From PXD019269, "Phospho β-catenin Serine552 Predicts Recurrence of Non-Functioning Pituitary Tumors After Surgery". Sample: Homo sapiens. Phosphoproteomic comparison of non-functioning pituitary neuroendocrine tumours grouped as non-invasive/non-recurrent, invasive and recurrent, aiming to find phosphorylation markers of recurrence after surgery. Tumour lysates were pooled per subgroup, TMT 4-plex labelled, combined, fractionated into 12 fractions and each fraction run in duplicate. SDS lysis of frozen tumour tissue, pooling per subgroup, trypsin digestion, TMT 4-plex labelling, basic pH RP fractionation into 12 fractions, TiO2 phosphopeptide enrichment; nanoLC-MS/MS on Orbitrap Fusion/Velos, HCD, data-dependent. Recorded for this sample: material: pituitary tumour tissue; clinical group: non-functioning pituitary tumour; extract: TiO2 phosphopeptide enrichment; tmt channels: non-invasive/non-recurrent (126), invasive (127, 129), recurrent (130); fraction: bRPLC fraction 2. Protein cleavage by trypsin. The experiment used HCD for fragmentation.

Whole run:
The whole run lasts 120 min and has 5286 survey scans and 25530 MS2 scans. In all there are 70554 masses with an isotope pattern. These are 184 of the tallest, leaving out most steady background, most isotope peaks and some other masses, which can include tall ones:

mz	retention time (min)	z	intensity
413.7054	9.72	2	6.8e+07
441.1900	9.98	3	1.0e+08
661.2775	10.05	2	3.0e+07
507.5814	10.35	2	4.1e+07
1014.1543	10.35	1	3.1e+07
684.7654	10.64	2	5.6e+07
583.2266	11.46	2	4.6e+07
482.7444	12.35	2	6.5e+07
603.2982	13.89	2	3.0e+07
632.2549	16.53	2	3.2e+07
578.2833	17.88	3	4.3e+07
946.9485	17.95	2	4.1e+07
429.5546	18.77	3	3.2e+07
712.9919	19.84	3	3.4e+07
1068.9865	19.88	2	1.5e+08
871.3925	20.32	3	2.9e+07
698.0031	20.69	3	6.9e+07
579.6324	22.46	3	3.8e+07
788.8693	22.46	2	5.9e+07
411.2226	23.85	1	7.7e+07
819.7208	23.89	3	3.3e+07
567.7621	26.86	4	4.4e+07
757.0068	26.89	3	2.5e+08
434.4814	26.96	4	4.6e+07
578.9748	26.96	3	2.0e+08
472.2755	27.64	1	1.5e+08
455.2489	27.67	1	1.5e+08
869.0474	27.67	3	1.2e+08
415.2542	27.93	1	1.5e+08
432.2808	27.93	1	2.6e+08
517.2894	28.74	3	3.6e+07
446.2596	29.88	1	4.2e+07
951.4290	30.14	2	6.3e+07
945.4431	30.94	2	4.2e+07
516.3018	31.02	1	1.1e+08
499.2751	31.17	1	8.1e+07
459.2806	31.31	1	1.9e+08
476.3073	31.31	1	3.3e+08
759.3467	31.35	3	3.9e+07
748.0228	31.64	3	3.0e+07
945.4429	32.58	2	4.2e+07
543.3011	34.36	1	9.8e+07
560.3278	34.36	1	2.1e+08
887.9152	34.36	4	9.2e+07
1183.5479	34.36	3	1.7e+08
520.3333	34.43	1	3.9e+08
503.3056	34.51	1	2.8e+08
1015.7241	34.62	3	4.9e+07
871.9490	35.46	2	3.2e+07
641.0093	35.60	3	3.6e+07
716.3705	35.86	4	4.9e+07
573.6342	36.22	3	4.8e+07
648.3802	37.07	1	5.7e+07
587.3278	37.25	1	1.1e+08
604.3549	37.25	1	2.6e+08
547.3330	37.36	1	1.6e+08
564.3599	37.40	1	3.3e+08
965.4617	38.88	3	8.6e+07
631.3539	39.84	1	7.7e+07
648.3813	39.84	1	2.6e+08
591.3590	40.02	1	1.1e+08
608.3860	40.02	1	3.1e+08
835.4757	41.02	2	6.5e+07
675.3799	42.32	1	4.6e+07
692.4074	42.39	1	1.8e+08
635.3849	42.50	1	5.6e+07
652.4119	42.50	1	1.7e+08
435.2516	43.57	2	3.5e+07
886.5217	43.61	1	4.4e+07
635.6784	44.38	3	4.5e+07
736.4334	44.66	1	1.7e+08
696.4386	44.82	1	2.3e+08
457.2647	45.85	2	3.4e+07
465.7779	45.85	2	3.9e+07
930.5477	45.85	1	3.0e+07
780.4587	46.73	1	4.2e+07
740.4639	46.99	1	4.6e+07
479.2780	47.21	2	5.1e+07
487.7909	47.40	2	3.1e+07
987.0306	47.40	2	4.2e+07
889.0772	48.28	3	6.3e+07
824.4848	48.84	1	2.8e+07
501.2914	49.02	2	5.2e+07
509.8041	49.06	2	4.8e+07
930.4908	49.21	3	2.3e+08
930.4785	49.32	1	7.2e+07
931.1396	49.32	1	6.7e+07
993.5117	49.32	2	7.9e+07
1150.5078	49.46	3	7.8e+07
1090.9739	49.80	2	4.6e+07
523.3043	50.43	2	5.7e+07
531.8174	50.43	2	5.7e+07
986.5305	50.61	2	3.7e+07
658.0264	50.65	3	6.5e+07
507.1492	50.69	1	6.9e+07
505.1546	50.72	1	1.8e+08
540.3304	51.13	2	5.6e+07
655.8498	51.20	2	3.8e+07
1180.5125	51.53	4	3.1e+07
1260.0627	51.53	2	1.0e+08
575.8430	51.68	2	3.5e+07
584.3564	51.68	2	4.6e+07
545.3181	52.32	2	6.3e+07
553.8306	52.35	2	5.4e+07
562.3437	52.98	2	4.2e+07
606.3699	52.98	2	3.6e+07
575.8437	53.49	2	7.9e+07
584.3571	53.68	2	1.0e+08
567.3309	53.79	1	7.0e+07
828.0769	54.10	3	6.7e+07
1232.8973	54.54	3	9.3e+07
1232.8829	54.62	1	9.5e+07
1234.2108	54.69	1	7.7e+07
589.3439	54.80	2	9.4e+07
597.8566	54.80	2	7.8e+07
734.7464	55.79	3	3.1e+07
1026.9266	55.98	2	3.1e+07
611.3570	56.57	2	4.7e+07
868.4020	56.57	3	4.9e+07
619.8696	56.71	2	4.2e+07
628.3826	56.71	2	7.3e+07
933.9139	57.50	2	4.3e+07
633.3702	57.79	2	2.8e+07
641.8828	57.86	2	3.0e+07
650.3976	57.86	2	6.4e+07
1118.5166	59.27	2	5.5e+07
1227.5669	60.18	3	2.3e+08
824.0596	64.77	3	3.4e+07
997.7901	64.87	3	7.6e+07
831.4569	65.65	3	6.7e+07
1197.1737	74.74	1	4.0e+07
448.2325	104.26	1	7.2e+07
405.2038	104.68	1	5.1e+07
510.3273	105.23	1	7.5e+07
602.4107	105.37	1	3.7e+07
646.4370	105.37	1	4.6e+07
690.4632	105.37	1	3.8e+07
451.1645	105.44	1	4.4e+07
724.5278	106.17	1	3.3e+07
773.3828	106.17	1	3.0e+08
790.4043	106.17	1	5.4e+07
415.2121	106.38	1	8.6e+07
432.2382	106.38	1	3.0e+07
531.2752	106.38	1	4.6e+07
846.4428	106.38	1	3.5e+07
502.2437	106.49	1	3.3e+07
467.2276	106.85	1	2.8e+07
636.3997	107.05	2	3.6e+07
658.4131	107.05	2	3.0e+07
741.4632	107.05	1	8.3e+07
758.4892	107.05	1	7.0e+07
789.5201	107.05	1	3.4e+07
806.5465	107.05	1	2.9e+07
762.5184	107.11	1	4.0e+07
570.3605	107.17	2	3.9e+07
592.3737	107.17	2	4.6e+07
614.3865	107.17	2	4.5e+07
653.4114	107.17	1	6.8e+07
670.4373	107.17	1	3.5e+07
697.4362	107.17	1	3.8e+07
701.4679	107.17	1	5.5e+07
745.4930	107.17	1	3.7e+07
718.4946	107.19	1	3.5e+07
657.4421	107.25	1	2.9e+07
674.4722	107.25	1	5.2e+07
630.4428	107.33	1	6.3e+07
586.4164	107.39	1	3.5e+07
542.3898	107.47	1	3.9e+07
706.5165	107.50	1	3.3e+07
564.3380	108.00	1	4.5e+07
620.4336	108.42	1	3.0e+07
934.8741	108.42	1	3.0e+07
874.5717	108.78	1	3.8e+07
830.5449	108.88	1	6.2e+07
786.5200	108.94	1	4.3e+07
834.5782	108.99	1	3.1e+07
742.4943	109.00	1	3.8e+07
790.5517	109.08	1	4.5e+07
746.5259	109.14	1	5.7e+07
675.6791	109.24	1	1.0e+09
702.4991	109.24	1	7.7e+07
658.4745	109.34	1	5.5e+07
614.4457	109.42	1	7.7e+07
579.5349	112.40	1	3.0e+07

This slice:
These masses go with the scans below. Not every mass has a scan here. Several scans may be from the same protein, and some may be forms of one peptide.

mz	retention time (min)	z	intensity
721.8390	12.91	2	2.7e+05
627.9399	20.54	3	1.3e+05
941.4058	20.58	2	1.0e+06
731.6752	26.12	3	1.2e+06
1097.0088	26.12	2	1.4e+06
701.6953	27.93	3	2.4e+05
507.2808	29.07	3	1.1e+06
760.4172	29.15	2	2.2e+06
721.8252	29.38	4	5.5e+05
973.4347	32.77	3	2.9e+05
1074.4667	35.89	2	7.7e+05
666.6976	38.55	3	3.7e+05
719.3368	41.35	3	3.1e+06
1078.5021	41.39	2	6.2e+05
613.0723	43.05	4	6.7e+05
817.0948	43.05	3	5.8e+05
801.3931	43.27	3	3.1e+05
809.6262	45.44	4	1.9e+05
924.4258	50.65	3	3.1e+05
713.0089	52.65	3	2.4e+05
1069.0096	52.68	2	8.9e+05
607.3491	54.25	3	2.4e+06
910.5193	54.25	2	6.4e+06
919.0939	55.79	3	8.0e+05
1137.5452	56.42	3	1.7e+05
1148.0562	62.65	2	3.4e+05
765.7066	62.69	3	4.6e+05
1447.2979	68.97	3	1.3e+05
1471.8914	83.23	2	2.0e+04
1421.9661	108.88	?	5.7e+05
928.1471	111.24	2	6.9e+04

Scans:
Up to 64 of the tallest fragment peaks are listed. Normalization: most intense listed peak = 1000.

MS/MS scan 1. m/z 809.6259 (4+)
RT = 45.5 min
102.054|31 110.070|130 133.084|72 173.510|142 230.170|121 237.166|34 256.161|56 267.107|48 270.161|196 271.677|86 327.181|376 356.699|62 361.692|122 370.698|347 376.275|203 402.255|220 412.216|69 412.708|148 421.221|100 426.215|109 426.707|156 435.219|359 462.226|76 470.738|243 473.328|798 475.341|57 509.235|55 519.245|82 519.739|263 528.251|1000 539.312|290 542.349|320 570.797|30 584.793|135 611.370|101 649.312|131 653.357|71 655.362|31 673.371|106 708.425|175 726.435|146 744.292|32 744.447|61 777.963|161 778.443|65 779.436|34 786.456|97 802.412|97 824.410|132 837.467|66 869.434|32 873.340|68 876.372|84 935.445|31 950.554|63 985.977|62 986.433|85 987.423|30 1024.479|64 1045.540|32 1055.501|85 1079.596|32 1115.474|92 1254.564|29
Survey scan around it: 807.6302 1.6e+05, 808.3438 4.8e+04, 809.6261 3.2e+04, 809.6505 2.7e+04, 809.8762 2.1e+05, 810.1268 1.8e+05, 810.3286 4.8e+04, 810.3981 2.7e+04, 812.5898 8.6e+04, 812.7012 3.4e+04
Putative peptide: (+229.16)-TAHNSEADLEESFNEHELEPSS(+79.97)PK(+229.16)
How sure: almost certain
Protein: PHD finger protein 6 (PHF6, Q8IWS0)
Assignments: {"102.054": "immonium E", "110.070": "immonium H", "230.170": "intact tag", "237.166": "y2++", "267.107": "internal EH", "270.161": "b3++", "271.677": "y3-H3PO4++", "327.181": "b4++", "361.692": "b5-H2O++", "370.698": "b5++", "376.275": "y1+", "402.255": "b2+", "412.708": "y5++", "426.215": "b6-H2O++", "426.707": "b6-NH3++", "435.219": "b6++", "462.226": "b7-NH3++", "470.738": "b7++", "473.328": "y2+", "509.235": "internal EHEL", "519.245": "b8-H2O++", "519.739": "b8-NH3++", "528.251": "b8++", "539.312": "b3+", "542.349": "y3-H3PO4+", "584.793": "b9++", "649.312": "b10++", "653.357": "b4+", "726.435": "y5-H3PO4+", "824.410": "y5+", "869.434": "b6+", "935.445": "y6-H2O+", "1055.501": "b8+"}

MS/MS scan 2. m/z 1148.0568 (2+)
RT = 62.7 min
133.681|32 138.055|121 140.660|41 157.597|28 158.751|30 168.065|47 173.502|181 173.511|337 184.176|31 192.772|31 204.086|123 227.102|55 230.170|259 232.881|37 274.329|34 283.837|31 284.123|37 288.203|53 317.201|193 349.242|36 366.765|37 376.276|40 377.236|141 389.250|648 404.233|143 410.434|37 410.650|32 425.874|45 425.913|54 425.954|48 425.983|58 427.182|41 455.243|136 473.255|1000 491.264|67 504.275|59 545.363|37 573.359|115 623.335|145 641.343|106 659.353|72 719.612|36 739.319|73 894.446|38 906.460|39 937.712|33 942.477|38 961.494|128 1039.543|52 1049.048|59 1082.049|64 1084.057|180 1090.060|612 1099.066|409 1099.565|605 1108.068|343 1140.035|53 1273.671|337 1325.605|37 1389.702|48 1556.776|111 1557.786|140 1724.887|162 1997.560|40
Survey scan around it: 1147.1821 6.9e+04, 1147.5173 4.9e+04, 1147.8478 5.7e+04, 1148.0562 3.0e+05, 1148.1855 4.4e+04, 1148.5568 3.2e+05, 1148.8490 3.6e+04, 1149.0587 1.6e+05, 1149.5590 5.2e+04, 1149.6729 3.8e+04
Putative peptide: (+229.16)-SSS(+79.97)PAPADIAQTVQEDLRT
How sure: almost certain
Protein: Ras GTPase-activating protein-binding protein 1 (G3BP1, Q13283)
Assignments: {"230.170": "intact tag", "284.123": "internal PAD", "317.201": "b1+", "389.250": "y3+", "404.233": "b2+", "473.255": "b3-H3PO4+", "504.275": "y4+", "641.343": "b5-H3PO4+", "739.319": "b5+", "961.494": "y8+", "1039.543": "b18-H3PO4++", "1099.066": "precursor-H3PO4++", "1099.565": "precursor-H3PO4++ 13C", "1273.671": "y11+", "1556.776": "y14+", "1557.786": "y14+ 13C", "1724.887": "y16+"}

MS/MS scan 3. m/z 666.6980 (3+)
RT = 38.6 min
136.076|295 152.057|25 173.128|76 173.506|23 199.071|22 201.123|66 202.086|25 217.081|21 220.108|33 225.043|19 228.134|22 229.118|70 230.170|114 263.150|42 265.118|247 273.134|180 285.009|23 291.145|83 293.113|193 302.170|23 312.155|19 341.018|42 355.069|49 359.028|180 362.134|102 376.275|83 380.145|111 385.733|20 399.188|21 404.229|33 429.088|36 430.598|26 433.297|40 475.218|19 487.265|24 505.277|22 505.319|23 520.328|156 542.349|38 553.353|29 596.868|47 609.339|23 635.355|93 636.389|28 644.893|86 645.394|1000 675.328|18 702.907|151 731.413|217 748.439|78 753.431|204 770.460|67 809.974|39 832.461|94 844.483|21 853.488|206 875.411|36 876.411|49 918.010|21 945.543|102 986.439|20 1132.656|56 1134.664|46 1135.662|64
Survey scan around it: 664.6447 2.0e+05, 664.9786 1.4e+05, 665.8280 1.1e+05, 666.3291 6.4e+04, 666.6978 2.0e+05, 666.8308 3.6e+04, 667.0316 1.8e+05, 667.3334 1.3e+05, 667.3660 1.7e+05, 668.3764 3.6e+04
Putative peptide: YESLTDPSK(+229.16)LDSGK(+229.16)
How sure: almost certain
Protein: Heat shock protein HSP 90-beta (HSP90AB1, P08238) (or a close relative)
Assignments: {"136.076": "immonium Y", "173.128": "internal SL-CO", "199.071": "internal ES-H2O", "201.123": "internal SL", "217.081": "internal ES", "229.118": "internal LD", "230.170": "intact tag", "265.118": "a2+", "293.113": "b2+", "302.170": "internal SLT", "362.134": "b3-H2O+", "376.275": "y1+", "380.145": "b3+", "433.297": "y2+", "475.218": "b4-H2O+", "520.328": "y3+", "542.349": "internal PSK(+229.16)", "553.353": "y6++", "596.868": "y7++", "635.355": "y4+", "636.389": "y8-H2O++", "645.394": "y8++", "702.907": "y9++", "731.413": "y5-NH3+", "748.439": "y5+", "753.431": "y10++", "770.460": "internal PSK(+229.16)LD", "809.974": "y11++", "844.483": "y12-H2O++", "853.488": "y12++", "918.010": "y13++"}

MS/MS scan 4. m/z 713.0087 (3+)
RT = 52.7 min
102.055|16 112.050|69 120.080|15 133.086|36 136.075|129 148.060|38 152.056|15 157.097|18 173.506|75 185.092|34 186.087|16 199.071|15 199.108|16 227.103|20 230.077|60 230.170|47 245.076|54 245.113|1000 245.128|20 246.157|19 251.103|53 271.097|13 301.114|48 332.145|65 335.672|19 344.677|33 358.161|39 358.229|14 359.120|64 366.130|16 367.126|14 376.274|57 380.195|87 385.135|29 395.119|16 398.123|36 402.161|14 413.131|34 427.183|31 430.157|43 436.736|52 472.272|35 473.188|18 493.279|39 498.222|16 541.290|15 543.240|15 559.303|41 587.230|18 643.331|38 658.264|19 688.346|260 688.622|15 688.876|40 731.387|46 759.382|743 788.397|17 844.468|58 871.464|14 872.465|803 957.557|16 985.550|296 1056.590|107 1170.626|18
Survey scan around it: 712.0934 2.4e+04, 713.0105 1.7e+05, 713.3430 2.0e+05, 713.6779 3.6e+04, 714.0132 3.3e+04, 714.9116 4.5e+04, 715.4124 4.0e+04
Putative peptide: (+229.16)-QNSEALIANDELDYSPE
How sure: almost certain
Protein: Solute carrier family 7 member 14 (SLC7A14, Q8TBB6)
Assignments: {"102.055": "immonium E", "136.075": "immonium Y", "148.060": "y1+", "157.097": "internal SP-CO", "185.092": "internal SP", "186.087": "internal AN", "227.103": "y2-H2O+", "230.077": "internal ND", "230.170": "intact tag", "245.076": "internal DE", "245.113": "y2+", "251.103": "internal YS", "301.114": "internal AND", "332.145": "y3+", "358.161": "internal DEL", "358.229": "b1+", "359.120": "internal NDE", "366.130": "internal DYS", "402.161": "internal NSEA", "430.157": "internal ANDE", "472.272": "b2+", "473.188": "internal DELD", "541.290": "b3-H2O+", "559.303": "b3+", "688.346": "b4+", "731.387": "a5+", "759.382": "b5+", "844.468": "a6+", "872.465": "b6+", "957.557": "a7+", "985.550": "b7+", "1056.590": "b8+", "1170.626": "b9+"}

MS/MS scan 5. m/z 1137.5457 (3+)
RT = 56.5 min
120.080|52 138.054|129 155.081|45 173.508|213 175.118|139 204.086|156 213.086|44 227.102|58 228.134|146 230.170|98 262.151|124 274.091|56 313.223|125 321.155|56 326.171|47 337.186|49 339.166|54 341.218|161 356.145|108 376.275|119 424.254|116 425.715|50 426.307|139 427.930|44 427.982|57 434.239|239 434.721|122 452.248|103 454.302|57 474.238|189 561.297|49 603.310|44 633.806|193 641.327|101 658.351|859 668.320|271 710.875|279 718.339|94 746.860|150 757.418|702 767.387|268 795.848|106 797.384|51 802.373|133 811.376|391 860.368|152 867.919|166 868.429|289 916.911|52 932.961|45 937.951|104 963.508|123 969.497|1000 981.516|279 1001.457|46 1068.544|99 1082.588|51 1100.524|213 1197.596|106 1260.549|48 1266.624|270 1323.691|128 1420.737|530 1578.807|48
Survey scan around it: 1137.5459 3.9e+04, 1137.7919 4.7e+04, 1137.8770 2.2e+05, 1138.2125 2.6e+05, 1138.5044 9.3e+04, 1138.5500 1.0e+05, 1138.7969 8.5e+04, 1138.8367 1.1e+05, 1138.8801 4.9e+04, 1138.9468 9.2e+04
Putative peptide: (+229.16)-EN(+0.98)GHVT(+79.97)ISESPEELGTPGPSLPDVPGIESR
How sure: highly likely
Protein: Reticulon-1 (RTN1, Q16799)
Assignments: {"155.081": "internal PG", "175.118": "y1+", "213.086": "internal PD", "227.102": "internal PE", "230.170": "intact tag", "262.151": "y2+", "326.171": "internal LPD", "339.166": "internal PGPS", "356.145": "internal PEE", "425.715": "b6-H3PO4++", "452.248": "internal PGPSL", "474.238": "b2+", "561.297": "y5+", "633.806": "b10-H3PO4++", "641.327": "y6-NH3+", "658.351": "y6+", "668.320": "b4+", "710.875": "y14++", "746.860": "b12-H3PO4++", "757.418": "y7+", "767.387": "b5+", "795.848": "b12++", "811.376": "b13-H3PO4++", "860.368": "b13++", "867.919": "b14-H3PO4++", "916.911": "b14++", "963.508": "b7-H3PO4+", "969.497": "y9+", "1082.588": "y10+", "1266.624": "b10-H3PO4+", "1323.691": "y13+", "1420.737": "y14+", "1578.807": "y16+"}

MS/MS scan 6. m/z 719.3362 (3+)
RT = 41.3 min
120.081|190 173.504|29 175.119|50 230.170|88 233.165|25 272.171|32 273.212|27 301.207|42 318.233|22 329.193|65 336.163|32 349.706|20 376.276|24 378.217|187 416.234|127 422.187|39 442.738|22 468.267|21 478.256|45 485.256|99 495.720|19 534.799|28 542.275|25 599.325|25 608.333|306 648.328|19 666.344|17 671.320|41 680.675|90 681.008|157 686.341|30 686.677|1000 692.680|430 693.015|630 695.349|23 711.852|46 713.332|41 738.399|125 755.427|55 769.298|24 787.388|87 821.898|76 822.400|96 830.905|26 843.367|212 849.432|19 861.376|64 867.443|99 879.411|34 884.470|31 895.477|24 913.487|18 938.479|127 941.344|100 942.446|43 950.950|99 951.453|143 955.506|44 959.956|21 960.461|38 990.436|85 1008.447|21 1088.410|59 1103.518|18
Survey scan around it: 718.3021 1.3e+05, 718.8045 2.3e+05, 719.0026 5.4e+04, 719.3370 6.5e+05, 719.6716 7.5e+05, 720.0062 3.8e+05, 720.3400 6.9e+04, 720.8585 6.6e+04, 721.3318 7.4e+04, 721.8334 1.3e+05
Putative peptide: (+229.16)-ADS(+79.97)GEGDFLAEGGGVRGPR
How sure: almost certain
Protein: Fibrinogen alpha chain (FGA, P02671)
Assignments: {"120.081": "immonium F", "175.119": "y1+", "230.170": "intact tag", "272.171": "y2+", "273.212": "a1+", "301.207": "b1+", "329.193": "y3+", "349.706": "y7++", "378.217": "y8++", "416.234": "b2+", "442.738": "y9++", "468.267": "y4-NH3+", "478.256": "y10++", "485.256": "b3-H3PO4+", "534.799": "y11++", "542.275": "b4-H3PO4+", "599.325": "y12-H2O++", "608.333": "y12++", "671.320": "b5-H3PO4+", "686.677": "precursor-H3PO4+++", "713.332": "precursor-H2O+++", "738.399": "y8-NH3+", "755.427": "y8+", "769.298": "b5+", "787.388": "y16++", "821.898": "y17-H3PO4++", "822.400": "y17-H3PO4++ 13C", "843.367": "b7-H3PO4+", "867.443": "y9-NH3+", "879.411": "y18-H3PO4++", "884.470": "y9+", "938.479": "y10-NH3+", "941.344": "b7+", "955.506": "y10+", "990.436": "b8-H3PO4+", "1088.410": "b8+", "1103.518": "b9-H3PO4+"}

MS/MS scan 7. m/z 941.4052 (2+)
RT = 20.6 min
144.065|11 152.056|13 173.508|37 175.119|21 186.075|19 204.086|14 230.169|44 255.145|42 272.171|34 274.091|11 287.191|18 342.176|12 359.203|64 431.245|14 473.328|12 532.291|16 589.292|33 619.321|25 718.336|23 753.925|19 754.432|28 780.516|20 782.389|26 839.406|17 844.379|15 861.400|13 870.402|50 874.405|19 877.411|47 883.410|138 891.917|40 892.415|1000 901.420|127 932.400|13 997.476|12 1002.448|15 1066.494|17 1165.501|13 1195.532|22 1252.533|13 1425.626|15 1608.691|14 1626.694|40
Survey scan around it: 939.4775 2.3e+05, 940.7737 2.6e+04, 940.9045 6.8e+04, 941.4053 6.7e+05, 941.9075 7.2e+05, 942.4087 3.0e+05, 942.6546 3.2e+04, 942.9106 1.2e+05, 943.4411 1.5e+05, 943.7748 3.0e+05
Putative peptide: (+229.16)-GGSTSYGTGS(+79.97)ETESPR
How sure: almost certain
Protein: Fibrinogen alpha chain (FGA, P02671)
Assignments: {"175.119": "y1+", "230.169": "intact tag", "255.145": "y2-NH3+", "272.171": "y2+", "287.191": "b1+", "342.176": "y3-NH3+", "359.203": "y3+", "431.245": "b3+", "532.291": "b4+", "589.292": "y5+", "619.321": "b5+", "718.336": "y6+", "782.389": "b6+", "839.406": "b7+", "844.379": "y8-H3PO4+", "892.415": "precursor-H3PO4++", "932.400": "precursor-H2O++", "997.476": "b9+", "1002.448": "y10-H3PO4+", "1066.494": "b10-H3PO4+", "1165.501": "y11-H3PO4+", "1195.532": "b11-H3PO4+", "1252.533": "y12-H3PO4+", "1425.626": "b13-H3PO4+"}

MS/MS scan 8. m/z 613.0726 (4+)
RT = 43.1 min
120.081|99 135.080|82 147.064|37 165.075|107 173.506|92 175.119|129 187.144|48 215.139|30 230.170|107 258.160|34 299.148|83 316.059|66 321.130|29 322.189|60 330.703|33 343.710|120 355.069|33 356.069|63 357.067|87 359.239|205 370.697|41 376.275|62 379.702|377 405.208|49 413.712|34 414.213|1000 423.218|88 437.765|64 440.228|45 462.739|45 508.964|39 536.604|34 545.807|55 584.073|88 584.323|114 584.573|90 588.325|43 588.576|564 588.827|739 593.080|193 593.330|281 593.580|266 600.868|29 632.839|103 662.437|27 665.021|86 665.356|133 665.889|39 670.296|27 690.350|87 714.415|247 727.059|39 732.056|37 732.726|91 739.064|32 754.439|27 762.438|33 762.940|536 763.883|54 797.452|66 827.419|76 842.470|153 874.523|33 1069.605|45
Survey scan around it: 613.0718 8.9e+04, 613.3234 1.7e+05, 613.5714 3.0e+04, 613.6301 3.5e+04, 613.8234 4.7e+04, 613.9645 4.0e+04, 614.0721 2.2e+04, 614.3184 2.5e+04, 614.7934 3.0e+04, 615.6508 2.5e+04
Putative peptide: (+229.16)-REQDS(+79.97)PPMK(+229.16)PSALDAIR
How sure: almost certain
Protein: Reticulon-1 (RTN1, Q16799)
Assignments: {"175.119": "y1+", "230.170": "intact tag", "258.160": "b2++", "322.189": "b3++", "359.239": "y3+", "370.697": "b4-H2O++", "379.702": "b4++", "414.213": "b5-H3PO4++", "462.739": "b6-H3PO4++", "508.964": "y12+++", "536.604": "b9+++", "588.576": "precursor-H3PO4++++", "588.827": "precursor-H3PO4++++ 13C", "665.889": "y10++", "714.415": "y11++", "762.940": "y12++", "797.452": "y13-H3PO4++", "827.419": "b5-H3PO4+", "842.470": "y8+"}

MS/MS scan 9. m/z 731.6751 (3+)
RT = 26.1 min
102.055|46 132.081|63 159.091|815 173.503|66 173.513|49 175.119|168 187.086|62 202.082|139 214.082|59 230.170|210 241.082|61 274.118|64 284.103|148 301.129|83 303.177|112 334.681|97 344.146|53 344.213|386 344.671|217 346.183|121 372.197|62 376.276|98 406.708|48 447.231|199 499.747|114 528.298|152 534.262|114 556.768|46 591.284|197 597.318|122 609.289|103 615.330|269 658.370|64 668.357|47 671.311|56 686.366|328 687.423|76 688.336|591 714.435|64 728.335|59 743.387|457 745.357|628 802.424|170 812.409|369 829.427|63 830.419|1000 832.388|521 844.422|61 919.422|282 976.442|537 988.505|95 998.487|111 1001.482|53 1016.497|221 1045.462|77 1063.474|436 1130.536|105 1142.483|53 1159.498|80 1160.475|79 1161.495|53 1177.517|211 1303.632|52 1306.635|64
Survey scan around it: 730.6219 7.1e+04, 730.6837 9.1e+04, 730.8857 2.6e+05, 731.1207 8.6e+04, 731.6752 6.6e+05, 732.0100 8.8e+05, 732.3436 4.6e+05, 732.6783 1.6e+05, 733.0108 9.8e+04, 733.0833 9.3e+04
Putative peptide: (+229.16)-NPSSAGSWNSGSSGPGSTGNR
How sure: almost certain
Protein: Fibrinogen alpha chain (FGA, P02671)
Assignments: {"159.091": "immonium W", "175.119": "y1+", "202.082": "internal NS", "230.170": "intact tag", "274.118": "internal SW", "301.129": "internal WN", "344.213": "b1+", "344.671": "y7++", "346.183": "y3+", "447.231": "y4+", "528.298": "b3+", "534.262": "y5+", "591.284": "y6+", "597.318": "b4-H2O+", "615.330": "b4+", "658.370": "a5+", "668.357": "b5-H2O+", "671.311": "y7-NH3+", "686.366": "b5+", "688.336": "y7+", "728.335": "y8-NH3+", "743.387": "b6+", "745.357": "y8+", "802.424": "a7+", "812.409": "b7-H2O+", "830.419": "b7+", "832.388": "y9+", "919.422": "y10+", "976.442": "y11+", "988.505": "a8+", "998.487": "b8-H2O+", "1016.497": "b8+", "1045.462": "y12-H2O+", "1063.474": "y12+", "1130.536": "b9+", "1159.498": "y13-H2O+", "1177.517": "y13+"}

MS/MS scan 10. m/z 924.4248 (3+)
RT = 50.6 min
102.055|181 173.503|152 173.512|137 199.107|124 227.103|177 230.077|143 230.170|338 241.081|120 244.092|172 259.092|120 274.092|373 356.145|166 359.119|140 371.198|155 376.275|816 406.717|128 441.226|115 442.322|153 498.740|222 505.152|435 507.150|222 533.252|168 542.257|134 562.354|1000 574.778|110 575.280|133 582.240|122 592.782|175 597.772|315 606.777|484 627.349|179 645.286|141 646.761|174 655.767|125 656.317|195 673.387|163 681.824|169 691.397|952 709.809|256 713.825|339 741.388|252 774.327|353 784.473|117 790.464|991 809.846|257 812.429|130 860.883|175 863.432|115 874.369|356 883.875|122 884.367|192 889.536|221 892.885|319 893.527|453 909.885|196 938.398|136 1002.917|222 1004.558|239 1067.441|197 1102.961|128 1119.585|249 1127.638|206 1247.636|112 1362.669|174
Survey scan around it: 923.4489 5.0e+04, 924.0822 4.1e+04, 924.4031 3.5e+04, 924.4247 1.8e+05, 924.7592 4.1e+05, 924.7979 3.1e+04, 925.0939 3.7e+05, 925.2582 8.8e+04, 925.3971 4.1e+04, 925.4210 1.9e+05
Putative peptide: (+229.16)-LM(+15.99)HNAS(+79.97)DSEVDQDDVVEWK(+229.16)
How sure: almost certain
Protein: Activity-dependent neuroprotector homeobox protein (ADNP, Q9H2P0)
Assignments: {"102.055": "immonium E", "230.170": "intact tag", "244.092": "internal DQ", "359.119": "internal DQD", "371.198": "b4++", "376.275": "y1+", "406.717": "b5++", "441.226": "b6-H3PO4++", "498.740": "b7-H3PO4++", "542.257": "b8-H3PO4++", "562.354": "y2+", "582.240": "b8-H2O++", "606.777": "b9-H3PO4++", "627.349": "b3+", "646.761": "b9-H2O++", "655.767": "b9++", "656.317": "b10-H3PO4++", "673.387": "y3-H2O+", "691.397": "y3+", "713.825": "b11-H3PO4++", "741.388": "b4+", "790.464": "y4+", "812.429": "b5+", "884.367": "b13++", "889.536": "y5+", "892.885": "b14-H3PO4++", "1004.558": "y6+", "1119.585": "y7+", "1247.636": "y8+", "1362.669": "y9+"}

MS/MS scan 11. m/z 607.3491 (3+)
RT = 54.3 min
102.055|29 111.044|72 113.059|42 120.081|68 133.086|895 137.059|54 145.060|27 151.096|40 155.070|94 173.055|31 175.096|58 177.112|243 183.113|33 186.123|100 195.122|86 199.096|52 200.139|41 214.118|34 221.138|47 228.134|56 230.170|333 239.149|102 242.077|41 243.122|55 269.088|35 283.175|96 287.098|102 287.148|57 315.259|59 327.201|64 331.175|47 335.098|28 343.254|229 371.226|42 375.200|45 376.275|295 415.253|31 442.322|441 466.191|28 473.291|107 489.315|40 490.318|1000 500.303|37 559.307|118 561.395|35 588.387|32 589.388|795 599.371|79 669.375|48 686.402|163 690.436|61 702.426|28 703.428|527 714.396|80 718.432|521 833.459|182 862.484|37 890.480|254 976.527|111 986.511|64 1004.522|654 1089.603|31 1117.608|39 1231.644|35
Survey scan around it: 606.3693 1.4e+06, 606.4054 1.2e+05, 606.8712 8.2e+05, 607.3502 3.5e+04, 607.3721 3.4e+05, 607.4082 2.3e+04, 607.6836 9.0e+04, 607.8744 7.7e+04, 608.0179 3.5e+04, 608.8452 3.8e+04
Putative peptide: (+229.16)-IVFEDGNINVNK(+229.16)
How sure: almost certain
Protein: Dihydropyrimidinase-related protein 1 (CRMP1, Q14194)
Assignments: {"102.055": "immonium E", "120.081": "immonium F", "145.060": "internal DG-CO", "173.055": "internal DG", "186.123": "internal NV-CO", "200.139": "internal NI-CO", "214.118": "internal NV", "228.134": "internal NI", "230.170": "intact tag", "287.098": "internal DGN", "315.259": "a1+", "327.201": "internal INV", "343.254": "b1+", "376.275": "y1+", "442.322": "b2+", "473.291": "y2-NH3+", "490.318": "y2+", "561.395": "a3+", "589.388": "b3+", "686.402": "y4-NH3+", "690.436": "a4+", "703.428": "y4+", "718.432": "b4+", "833.459": "b5+", "862.484": "a6+", "890.480": "b6+", "976.527": "a7+", "986.511": "b7-H2O+", "1004.522": "b7+", "1117.608": "b8+", "1231.644": "b9+"}

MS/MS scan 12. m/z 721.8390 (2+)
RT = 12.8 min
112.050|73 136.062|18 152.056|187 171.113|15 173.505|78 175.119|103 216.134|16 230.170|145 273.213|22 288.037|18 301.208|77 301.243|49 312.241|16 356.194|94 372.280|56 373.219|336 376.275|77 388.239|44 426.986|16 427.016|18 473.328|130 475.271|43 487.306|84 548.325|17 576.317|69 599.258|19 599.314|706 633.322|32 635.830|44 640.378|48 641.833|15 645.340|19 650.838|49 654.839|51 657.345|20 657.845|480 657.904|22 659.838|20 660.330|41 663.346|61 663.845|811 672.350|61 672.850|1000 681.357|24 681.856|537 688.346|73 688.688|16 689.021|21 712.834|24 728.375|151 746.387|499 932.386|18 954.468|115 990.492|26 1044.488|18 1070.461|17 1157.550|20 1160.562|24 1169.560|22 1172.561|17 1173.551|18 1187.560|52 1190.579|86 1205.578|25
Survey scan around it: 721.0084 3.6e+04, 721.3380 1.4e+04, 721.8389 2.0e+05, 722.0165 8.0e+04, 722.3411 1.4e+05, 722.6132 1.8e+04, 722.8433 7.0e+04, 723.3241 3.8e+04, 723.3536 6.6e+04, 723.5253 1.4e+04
Putative peptide: (+229.16)-ASSTST(+79.97)PEPTR
How sure: highly likely
Protein: Protein enabled homolog (ENAH, Q8N8S7)
Assignments: {"175.119": "y1+", "230.170": "intact tag", "273.213": "a1+", "301.208": "b1+", "356.194": "y3-NH3+", "373.219": "y3+", "388.239": "b2+", "475.271": "b3+", "548.325": "a4+", "576.317": "b4+", "599.314": "y5+", "645.340": "b5-H2O+", "663.346": "b5+", "672.850": "precursor-H3PO4++", "712.834": "precursor-H2O++", "746.387": "b6-H3PO4+", "1044.488": "y10-H3PO4+", "1070.461": "b8+"}

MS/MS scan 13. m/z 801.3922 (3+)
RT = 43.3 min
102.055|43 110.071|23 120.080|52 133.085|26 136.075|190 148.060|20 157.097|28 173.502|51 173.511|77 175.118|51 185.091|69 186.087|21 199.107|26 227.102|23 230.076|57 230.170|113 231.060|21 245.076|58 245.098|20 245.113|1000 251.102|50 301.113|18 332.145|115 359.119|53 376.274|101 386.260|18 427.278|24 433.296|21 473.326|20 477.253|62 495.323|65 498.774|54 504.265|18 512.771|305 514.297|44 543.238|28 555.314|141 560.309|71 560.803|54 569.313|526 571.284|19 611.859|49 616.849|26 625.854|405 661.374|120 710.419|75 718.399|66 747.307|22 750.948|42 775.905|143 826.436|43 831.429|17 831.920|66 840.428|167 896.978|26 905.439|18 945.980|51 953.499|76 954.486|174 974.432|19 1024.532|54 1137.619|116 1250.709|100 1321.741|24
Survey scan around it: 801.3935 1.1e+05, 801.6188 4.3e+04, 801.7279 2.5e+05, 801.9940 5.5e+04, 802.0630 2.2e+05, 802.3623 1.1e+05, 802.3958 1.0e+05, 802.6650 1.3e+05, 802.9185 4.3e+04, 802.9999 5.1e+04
Against scan 4, the neutral mass is about 265.15 Da heavier. Recurring here: scan 4's y1+, y2+ and y3+. Shifted by that mass: that scan's b4+ to 953.499 (b6+ here), b5+ to 1024.532 (b7+ here), b6+ to 1137.619 (b8+ here), b7+ to 1250.709 (b9+ here), b8+ to 1321.741 (b10+ here).
Putative peptide: HK(+229.16)QNSEALIANDELDYSPE
How sure: almost certain
Protein: Solute carrier family 7 member 14 (SLC7A14, Q8TBB6)
Assignments: {"102.055": "immonium E", "110.071": "immonium H", "136.075": "immonium Y", "148.060": "y1+", "157.097": "internal SP-CO", "185.091": "internal SP", "186.087": "internal AN", "227.102": "y2-H2O+", "230.076": "internal ND", "230.170": "intact tag", "245.076": "internal DE", "245.113": "y2+", "251.102": "internal YS", "301.113": "internal AND", "332.145": "y3+", "359.119": "internal NDE", "477.253": "b6++", "495.323": "b2+", "512.771": "b7++", "560.309": "b8-H2O++", "560.803": "b8-NH3++", "569.313": "b8++", "616.849": "b9-H2O++", "625.854": "b9++", "661.374": "b10++", "718.399": "b11++", "775.905": "b12++", "831.429": "b13-H2O++", "831.920": "b13-NH3++", "840.428": "b13++", "896.978": "b14++", "945.980": "b15-NH3++", "953.499": "b6+", "954.486": "b15++", "1024.532": "b7+", "1137.619": "b8+", "1250.709": "b9+", "1321.741": "b10+"}

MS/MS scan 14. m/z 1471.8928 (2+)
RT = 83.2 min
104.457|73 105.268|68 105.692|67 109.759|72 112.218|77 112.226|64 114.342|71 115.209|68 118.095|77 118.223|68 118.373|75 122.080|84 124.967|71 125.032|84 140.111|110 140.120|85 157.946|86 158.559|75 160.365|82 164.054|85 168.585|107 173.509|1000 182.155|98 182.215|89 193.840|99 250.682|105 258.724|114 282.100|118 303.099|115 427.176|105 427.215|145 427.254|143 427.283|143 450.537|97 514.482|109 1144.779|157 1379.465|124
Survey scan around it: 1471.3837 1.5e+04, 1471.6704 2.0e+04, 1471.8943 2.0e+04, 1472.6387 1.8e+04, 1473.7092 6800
Putative peptide: no confident match

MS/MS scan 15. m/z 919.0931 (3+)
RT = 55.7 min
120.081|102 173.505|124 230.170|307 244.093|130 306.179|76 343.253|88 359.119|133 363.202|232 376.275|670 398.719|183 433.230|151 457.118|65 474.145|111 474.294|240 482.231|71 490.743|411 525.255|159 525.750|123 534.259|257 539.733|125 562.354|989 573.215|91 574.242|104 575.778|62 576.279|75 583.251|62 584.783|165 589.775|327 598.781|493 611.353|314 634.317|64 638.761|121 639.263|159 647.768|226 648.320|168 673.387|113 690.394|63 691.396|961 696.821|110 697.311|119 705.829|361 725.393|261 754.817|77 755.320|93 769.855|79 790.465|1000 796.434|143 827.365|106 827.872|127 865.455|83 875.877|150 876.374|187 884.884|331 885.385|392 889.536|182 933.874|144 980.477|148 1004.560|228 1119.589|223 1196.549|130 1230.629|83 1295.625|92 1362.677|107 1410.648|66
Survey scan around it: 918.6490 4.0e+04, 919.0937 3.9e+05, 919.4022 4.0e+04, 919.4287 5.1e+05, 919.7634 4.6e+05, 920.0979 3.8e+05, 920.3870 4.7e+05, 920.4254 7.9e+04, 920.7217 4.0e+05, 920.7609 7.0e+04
Compared with scan 10, this peptide measures about 16.00 Da lighter. The peaks in common include that scan's y1+, y2+, y3+, y4+, y5+, y6+, y7+ and y9+. Shifted by that mass, divided by the ion's charge: scan 10's b3+ to 611.353, b4+ to 725.393, b4++ to 363.202, b5+ to 796.434, b5++ to 398.719.
Putative peptide: (+229.16)-LMHNAS(+79.97)DSEVDQDDVVEWK(+229.16)
How sure: almost certain
Protein: Activity-dependent neuroprotector homeobox protein (ADNP, Q9H2P0)
Assignments: {"230.170": "intact tag", "244.093": "internal DQ", "306.179": "b3++", "343.253": "b1+", "359.119": "internal DQD", "363.202": "b4++", "376.275": "y1+", "398.719": "b5++", "433.230": "b6-H3PO4++", "474.145": "internal DQDD", "474.294": "b2+", "490.743": "b7-H3PO4++", "534.259": "b8-H3PO4++", "539.733": "b7++", "562.354": "y2+", "574.242": "b8-H2O++", "583.251": "b8++", "598.781": "b9-H3PO4++", "611.353": "b3+", "638.761": "b9-H2O++", "639.263": "b9-NH3++", "647.768": "b9++", "648.320": "b10-H3PO4++", "673.387": "y3-H2O+", "691.396": "y3+", "705.829": "b11-H3PO4++", "725.393": "b4+", "754.817": "b11++", "755.320": "b11++ 13C", "769.855": "b12-H3PO4++", "790.465": "y4+", "796.434": "b5+", "827.365": "b13-H3PO4++", "827.872": "b13-H3PO4++ 13C", "865.455": "b6-H3PO4+", "884.884": "b14-H3PO4++", "885.385": "b14-H3PO4++ 13C", "889.536": "y5+", "933.874": "b14++", "980.477": "b7-H3PO4+", "1004.560": "y6+", "1119.589": "y7+", "1196.549": "b9-H3PO4+", "1230.629": "y8-NH3+", "1295.625": "b10-H3PO4+", "1362.677": "y9+", "1410.648": "b11-H3PO4+"}

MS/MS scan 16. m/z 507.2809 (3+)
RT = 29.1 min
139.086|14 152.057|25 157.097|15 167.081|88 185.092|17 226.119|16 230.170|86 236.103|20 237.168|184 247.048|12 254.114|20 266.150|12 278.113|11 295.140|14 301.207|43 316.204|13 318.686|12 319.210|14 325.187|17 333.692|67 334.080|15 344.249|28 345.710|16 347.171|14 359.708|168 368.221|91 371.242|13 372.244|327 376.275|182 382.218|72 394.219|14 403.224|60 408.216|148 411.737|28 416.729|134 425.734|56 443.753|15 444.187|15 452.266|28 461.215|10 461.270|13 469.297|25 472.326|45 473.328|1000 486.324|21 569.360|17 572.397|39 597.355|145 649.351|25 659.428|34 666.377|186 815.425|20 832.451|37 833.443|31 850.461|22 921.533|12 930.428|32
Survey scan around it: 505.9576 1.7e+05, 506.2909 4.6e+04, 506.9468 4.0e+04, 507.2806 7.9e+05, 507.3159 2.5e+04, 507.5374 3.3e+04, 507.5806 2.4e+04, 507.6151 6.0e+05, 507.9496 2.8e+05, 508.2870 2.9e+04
Putative peptide: (+229.16)-AAPQS(+79.97)PSVPK(+229.16)
How sure: almost certain
Protein: Nuclear pore complex protein Nup155 (NUP155, O75694)
Assignments: {"157.097": "internal PS-CO", "167.081": "internal PS-H2O", "185.092": "internal PS", "226.119": "internal PQ", "230.170": "intact tag", "237.168": "y2++", "301.207": "b1+", "344.249": "a2+", "372.244": "b2+", "376.275": "y1+", "469.297": "b3+", "473.328": "y2+", "569.360": "a4+", "572.397": "y3+", "597.355": "b4+", "659.428": "y4+", "666.377": "b5-H3PO4+", "850.461": "b7-H3PO4+", "930.428": "b7-H2O+"}

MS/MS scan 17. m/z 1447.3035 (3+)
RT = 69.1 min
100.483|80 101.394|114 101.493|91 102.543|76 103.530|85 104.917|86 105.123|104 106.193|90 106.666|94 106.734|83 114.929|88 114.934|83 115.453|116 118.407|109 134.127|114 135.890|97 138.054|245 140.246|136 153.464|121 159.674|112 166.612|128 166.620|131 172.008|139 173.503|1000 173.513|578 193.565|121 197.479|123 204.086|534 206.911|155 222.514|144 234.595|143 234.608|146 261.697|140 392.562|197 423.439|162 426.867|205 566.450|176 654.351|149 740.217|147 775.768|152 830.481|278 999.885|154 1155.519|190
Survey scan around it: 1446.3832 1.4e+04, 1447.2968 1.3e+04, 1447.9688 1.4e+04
Putative peptide: no peptide assigned

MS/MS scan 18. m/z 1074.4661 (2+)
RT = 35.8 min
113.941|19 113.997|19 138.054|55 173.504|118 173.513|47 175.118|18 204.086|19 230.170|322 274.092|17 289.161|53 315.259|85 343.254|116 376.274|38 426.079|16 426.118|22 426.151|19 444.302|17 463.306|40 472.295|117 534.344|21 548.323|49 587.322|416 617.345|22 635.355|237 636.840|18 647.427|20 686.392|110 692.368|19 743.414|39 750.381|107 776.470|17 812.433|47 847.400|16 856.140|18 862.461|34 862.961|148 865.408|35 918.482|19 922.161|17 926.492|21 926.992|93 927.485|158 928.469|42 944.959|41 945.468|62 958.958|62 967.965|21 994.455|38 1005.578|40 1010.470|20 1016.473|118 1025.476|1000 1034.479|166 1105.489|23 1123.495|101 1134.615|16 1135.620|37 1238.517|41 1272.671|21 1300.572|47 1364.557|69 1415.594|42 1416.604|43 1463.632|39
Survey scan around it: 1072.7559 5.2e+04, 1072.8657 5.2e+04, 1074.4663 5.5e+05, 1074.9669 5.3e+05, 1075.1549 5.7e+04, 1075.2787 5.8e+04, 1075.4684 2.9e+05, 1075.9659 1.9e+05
Putative peptide: (+229.16)-IEDVGS(+79.97)DEEDDSGK(+229.16)D
How sure: almost certain
Protein: Heat shock protein HSP 90-beta (HSP90AB1, P08238) (or a close relative)
Assignments: {"230.170": "intact tag", "315.259": "a1+", "343.254": "b1+", "444.302": "a2+", "472.295": "b2+", "548.323": "y3+", "587.322": "b3+", "617.345": "y4-H2O+", "635.355": "y4+", "686.392": "b4+", "743.414": "b5+", "750.381": "y5+", "812.433": "b6-H3PO4+", "847.400": "y6-H2O+", "865.408": "y6+", "958.958": "b14-H3PO4++", "994.455": "y7+", "1025.476": "precursor-H3PO4++", "1105.489": "y8-H2O+", "1123.495": "y8+", "1238.517": "y9+", "1300.572": "b10-H3PO4+", "1364.557": "y11-H3PO4+", "1415.594": "b11-H3PO4+", "1416.604": "b11-H3PO4+ 13C", "1463.632": "y12-H3PO4+"}

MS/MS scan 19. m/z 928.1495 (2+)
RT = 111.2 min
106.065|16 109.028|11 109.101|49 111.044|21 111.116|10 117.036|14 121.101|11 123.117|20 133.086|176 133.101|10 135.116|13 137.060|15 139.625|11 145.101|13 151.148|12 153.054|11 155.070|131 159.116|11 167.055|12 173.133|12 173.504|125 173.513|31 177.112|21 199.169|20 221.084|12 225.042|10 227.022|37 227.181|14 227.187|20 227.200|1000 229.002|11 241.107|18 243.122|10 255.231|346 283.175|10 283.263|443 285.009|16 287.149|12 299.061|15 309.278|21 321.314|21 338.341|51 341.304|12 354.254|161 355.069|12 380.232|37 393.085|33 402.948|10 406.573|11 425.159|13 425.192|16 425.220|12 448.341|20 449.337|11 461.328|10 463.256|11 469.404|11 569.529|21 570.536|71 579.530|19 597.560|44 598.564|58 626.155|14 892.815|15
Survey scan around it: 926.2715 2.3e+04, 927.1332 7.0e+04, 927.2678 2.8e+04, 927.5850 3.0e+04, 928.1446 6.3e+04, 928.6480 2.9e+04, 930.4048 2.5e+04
Putative peptide: none found

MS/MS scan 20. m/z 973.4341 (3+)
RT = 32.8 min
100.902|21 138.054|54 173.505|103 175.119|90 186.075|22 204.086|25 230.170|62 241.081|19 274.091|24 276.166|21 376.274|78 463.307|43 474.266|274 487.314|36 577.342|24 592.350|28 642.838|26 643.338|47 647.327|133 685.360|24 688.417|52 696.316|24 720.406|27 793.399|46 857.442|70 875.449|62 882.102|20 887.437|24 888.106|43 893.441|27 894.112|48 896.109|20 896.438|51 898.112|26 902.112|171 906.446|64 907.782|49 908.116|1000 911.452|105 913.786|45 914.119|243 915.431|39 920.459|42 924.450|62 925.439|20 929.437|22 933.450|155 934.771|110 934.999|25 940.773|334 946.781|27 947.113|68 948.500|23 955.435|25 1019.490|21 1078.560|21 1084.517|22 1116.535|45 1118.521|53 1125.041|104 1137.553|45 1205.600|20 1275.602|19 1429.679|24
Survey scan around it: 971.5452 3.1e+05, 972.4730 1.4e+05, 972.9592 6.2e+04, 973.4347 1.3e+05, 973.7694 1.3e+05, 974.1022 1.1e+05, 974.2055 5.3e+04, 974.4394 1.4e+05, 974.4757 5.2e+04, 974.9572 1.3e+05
Putative peptide: (+229.16)-TRSWDSSS(+79.97)PVDRPEPEAAS(+79.97)PTTR
How sure: less likely
Next best: (+229.16)-TRS(+79.97)WDSSSPVDRPEPEAAS(+79.97)PTTR, less likely; (+229.16)-TRSWDS(+79.97)SSPVDRPEPEAAS(+79.97)PTTR, less likely; (+229.16)-TRSWDSS(+79.97)SPVDRPEPEAAS(+79.97)PTTR, less likely
Protein: Zinc finger C3HC-type protein 1 (ZC3HC1, Q86WB0)
Assignments (best match): {"175.119": "y1+", "230.170": "intact tag", "276.166": "y2+", "474.266": "y4+", "487.314": "b2+", "647.327": "y12-H3PO4++", "685.360": "y7-H3PO4+", "696.316": "y12++", "793.399": "b12-H3PO4++", "857.442": "b5-H2O+", "875.449": "b5+", "906.446": "b14-H3PO4++", "911.452": "y9-H3PO4+", "940.773": "precursor-H3PO4+++", "955.435": "b14++", "1019.490": "b16-H3PO4++", "1137.553": "y11-H3PO4+", "1429.679": "b11-H3PO4+"}

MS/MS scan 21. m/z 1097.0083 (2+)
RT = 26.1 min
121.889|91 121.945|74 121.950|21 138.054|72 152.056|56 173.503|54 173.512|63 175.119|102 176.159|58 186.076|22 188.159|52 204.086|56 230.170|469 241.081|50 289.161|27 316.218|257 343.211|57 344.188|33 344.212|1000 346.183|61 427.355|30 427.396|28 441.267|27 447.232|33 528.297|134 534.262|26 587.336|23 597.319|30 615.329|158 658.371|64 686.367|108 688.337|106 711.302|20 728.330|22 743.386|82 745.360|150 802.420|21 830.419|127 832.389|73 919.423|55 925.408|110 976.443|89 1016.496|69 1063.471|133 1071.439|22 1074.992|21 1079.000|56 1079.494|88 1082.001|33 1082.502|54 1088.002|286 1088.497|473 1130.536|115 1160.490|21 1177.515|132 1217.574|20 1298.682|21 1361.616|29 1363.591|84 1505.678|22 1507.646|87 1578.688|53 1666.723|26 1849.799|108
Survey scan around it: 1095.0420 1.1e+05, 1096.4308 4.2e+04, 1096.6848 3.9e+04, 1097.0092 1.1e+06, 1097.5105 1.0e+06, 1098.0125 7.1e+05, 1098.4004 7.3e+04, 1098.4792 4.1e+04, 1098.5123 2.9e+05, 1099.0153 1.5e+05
The same neutral mass as scan 9, at another charge and at about the same time. Shared peaks include that scan's y5+, y7+, y8+, y9+, y10+, y11+, y12+ and y13+.
Putative peptide: (+229.16)-NPSSAGSWNSGSSGPGSTGNR
How sure: almost certain
Protein: Fibrinogen alpha chain (FGA, P02671)
Assignments: {"175.119": "y1+", "230.170": "intact tag", "289.161": "y2+", "316.218": "a1+", "344.212": "b1+", "346.183": "y3+", "441.267": "b2+", "447.232": "y4+", "528.297": "b3+", "534.262": "y5+", "587.336": "a4+", "597.319": "b4-H2O+", "615.329": "b4+", "658.371": "a5+", "686.367": "b5+", "688.337": "y7+", "728.330": "y8-NH3+", "743.386": "b6+", "745.360": "y8+", "802.420": "a7+", "830.419": "b7+", "832.389": "y9+", "919.423": "y10+", "925.408": "y20++", "976.443": "y11+", "1016.496": "b8+", "1063.471": "y12+", "1088.002": "precursor-H2O++", "1088.497": "precursor-NH3++", "1130.536": "b9+", "1160.490": "y13-NH3+", "1177.515": "y13+", "1217.574": "b10+", "1361.616": "b12+", "1363.591": "y14+", "1505.678": "b14+", "1507.646": "y16+", "1578.688": "y17+", "1849.799": "y20+"}

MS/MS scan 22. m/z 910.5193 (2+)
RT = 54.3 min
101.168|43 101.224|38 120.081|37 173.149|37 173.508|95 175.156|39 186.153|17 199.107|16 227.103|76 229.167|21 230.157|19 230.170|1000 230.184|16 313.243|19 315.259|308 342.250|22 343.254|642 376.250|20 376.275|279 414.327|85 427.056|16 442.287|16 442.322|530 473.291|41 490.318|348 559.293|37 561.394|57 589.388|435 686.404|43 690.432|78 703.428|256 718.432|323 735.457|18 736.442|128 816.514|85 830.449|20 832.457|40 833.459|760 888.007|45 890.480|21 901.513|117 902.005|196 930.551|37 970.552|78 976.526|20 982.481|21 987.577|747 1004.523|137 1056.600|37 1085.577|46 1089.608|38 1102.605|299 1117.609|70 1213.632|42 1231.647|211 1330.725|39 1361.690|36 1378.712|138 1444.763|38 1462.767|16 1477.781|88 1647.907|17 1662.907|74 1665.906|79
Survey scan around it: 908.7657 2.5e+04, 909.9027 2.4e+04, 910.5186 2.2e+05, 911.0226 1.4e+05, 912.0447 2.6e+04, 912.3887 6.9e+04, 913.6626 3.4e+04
The same neutral mass as scan 11, at another charge and at about the same time. The peaks in common include that scan's b5+, b6+, b7+, b8+, b9+, y1+, y2+ and y4+.
Putative peptide: (+229.16)-IVFEDGNINVNK(+229.16)
How sure: almost certain
Protein: Dihydropyrimidinase-related protein 1 (CRMP1, Q14194)
Assignments: {"120.081": "immonium F", "230.170": "intact tag", "315.259": "a1+", "343.254": "b1+", "376.275": "y1+", "414.327": "a2+", "442.322": "b2+", "473.291": "y2-NH3+", "490.318": "y2+", "561.394": "a3+", "589.388": "b3+", "686.404": "y4-NH3+", "690.432": "a4+", "703.428": "y4+", "718.432": "b4+", "816.514": "y5+", "833.459": "b5+", "890.480": "b6+", "901.513": "precursor-H2O++", "902.005": "precursor-NH3++", "930.551": "y6+", "970.552": "y7-NH3+", "976.526": "a7+", "987.577": "y7+", "1004.523": "b7+", "1085.577": "y8-NH3+", "1089.608": "a8+", "1102.605": "y8+", "1117.609": "b8+", "1213.632": "b9-H2O+", "1231.647": "b9+", "1330.725": "b10+", "1361.690": "y10-NH3+", "1378.712": "y10+", "1444.763": "b11+", "1477.781": "y11+"}

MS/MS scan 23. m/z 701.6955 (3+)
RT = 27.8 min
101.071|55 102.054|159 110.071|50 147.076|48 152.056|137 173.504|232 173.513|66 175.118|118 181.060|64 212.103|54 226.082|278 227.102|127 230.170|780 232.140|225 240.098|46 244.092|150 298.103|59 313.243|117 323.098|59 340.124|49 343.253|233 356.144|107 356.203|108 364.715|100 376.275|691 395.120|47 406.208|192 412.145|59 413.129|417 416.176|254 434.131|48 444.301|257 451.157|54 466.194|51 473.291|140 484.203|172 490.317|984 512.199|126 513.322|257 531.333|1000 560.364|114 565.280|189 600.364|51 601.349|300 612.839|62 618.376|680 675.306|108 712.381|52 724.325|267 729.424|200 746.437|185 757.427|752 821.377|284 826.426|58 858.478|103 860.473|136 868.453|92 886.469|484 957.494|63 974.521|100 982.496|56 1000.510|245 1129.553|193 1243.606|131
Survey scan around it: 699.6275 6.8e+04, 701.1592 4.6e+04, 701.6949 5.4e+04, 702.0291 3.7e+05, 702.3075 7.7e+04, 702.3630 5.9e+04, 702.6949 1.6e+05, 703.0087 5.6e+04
Putative peptide: (+229.16)-ITSPEENENNQQNK(+229.16)
How sure: almost certain
Protein: Doublecortin domain-containing protein 2 (DCDC2, Q9UHG0)
Assignments: {"101.071": "immonium Q", "102.054": "immonium E", "226.082": "internal EN-H2O", "227.102": "internal PE", "230.170": "intact tag", "244.092": "internal EN", "343.253": "b1+", "356.144": "internal PEE", "376.275": "y1+", "444.301": "b2+", "473.291": "y2-NH3+", "490.317": "y2+", "513.322": "b3-H2O+", "531.333": "b3+", "600.364": "y3-H2O+", "601.349": "y3-NH3+", "618.376": "y3+", "746.437": "y4+", "757.427": "b5+", "821.377": "y12-H2O++", "858.478": "a6+", "860.473": "y5+", "868.453": "b6-H2O+", "886.469": "b6+", "957.494": "y6-NH3+", "974.521": "y6+", "982.496": "b7-H2O+", "1000.510": "b7+", "1129.553": "b8+", "1243.606": "b9+"}

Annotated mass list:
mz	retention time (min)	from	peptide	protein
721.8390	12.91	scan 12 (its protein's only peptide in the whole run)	(+229.16)-ASSTST(+79.97)PEPTR	ENAH (rests on one peptide)
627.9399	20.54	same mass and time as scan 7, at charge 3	(+229.16)-GGSTSYGTGS(+79.97)ETESPR	FGA
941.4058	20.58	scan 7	(+229.16)-GGSTSYGTGS(+79.97)ETESPR	FGA
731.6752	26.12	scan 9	(+229.16)-NPSSAGSWNSGSSGPGSTGNR	FGA
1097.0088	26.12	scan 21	(+229.16)-NPSSAGSWNSGSSGPGSTGNR	FGA
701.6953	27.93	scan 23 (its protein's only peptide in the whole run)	(+229.16)-ITSPEENENNQQNK(+229.16)	DCDC2 (rests on one peptide)
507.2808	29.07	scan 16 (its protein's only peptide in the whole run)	(+229.16)-AAPQS(+79.97)PSVPK(+229.16)	NUP155 (rests on one peptide)
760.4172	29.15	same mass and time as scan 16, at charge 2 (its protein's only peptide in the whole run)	(+229.16)-AAPQS(+79.97)PSVPK(+229.16)	NUP155 (rests on one peptide)
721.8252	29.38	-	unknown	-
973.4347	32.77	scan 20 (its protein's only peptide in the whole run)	(+229.16)-TRSWDSSS(+79.97)PVDRPEPEAAS(+79.97)PTTR (site uncertain)	ZC3HC1 (rests on one peptide)
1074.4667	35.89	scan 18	(+229.16)-IEDVGS(+79.97)DEEDDSGK(+229.16)D	HSP90AB1 (or a close relative)
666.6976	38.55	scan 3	YESLTDPSK(+229.16)LDSGK(+229.16)	HSP90AB1 (or a close relative)
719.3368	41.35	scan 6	(+229.16)-ADS(+79.97)GEGDFLAEGGGVRGPR	FGA
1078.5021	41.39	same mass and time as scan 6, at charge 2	(+229.16)-ADS(+79.97)GEGDFLAEGGGVRGPR	FGA
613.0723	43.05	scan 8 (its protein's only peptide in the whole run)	(+229.16)-REQDS(+79.97)PPMK(+229.16)PSALDAIR	RTN1 (rests on one peptide)
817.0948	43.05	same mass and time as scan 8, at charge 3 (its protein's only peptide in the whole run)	(+229.16)-REQDS(+79.97)PPMK(+229.16)PSALDAIR	RTN1 (rests on one peptide)
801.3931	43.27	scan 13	HK(+229.16)QNSEALIANDELDYSPE	SLC7A14
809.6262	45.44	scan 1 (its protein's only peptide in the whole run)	(+229.16)-TAHNSEADLEESFNEHELEPSS(+79.97)PK(+229.16)	PHF6 (rests on one peptide)
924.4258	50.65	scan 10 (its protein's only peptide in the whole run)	(+229.16)-LM(+15.99)HNAS(+79.97)DSEVDQDDVVEWK(+229.16)	ADNP (rests on one peptide)
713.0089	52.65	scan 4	(+229.16)-QNSEALIANDELDYSPE	SLC7A14
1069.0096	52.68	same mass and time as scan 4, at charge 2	(+229.16)-QNSEALIANDELDYSPE	SLC7A14
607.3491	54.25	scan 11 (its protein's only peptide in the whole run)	(+229.16)-IVFEDGNINVNK(+229.16)	CRMP1 (rests on one peptide)
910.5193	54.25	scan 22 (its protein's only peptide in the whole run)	(+229.16)-IVFEDGNINVNK(+229.16)	CRMP1 (rests on one peptide)
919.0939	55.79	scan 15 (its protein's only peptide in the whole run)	(+229.16)-LMHNAS(+79.97)DSEVDQDDVVEWK(+229.16)	ADNP (rests on one peptide)
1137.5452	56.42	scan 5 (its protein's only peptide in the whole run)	(+229.16)-EN(+0.98)GHVT(+79.97)ISESPEELGTPGPSLPDVPGIESR	RTN1 (rests on one peptide)
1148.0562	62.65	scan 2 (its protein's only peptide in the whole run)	(+229.16)-SSS(+79.97)PAPADIAQTVQEDLRT	G3BP1 (rests on one peptide)
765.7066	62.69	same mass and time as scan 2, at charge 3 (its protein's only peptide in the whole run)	(+229.16)-SSS(+79.97)PAPADIAQTVQEDLRT	G3BP1 (rests on one peptide)
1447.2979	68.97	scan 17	unknown	-
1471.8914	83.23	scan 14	unknown	-
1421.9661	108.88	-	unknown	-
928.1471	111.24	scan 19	unknown	-

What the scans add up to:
- Scans 3 and 18: 2 peptides of Heat shock protein HSP 90-beta (HSP90AB1, P08238). These scans cover residues 56-69 and 250-264 of its 724 residues. Each could also come from a close relative.
- Scans 4 and 13: 2 peptides of Solute carrier family 7 member 14 (SLC7A14, Q8TBB6). These scans cover residues 753-771 of its 771 residues.
- Scans 5 and 8: 2 peptides of Reticulon-1 (RTN1, Q16799). These scans cover residues 130-159 and 483-499 of its 776 residues.
- Scans 6, 7, 9 and 21: 3 peptides of Fibrinogen alpha chain (FGA, P02671). These scans cover residues 20-38 and 272-308 of its 866 residues.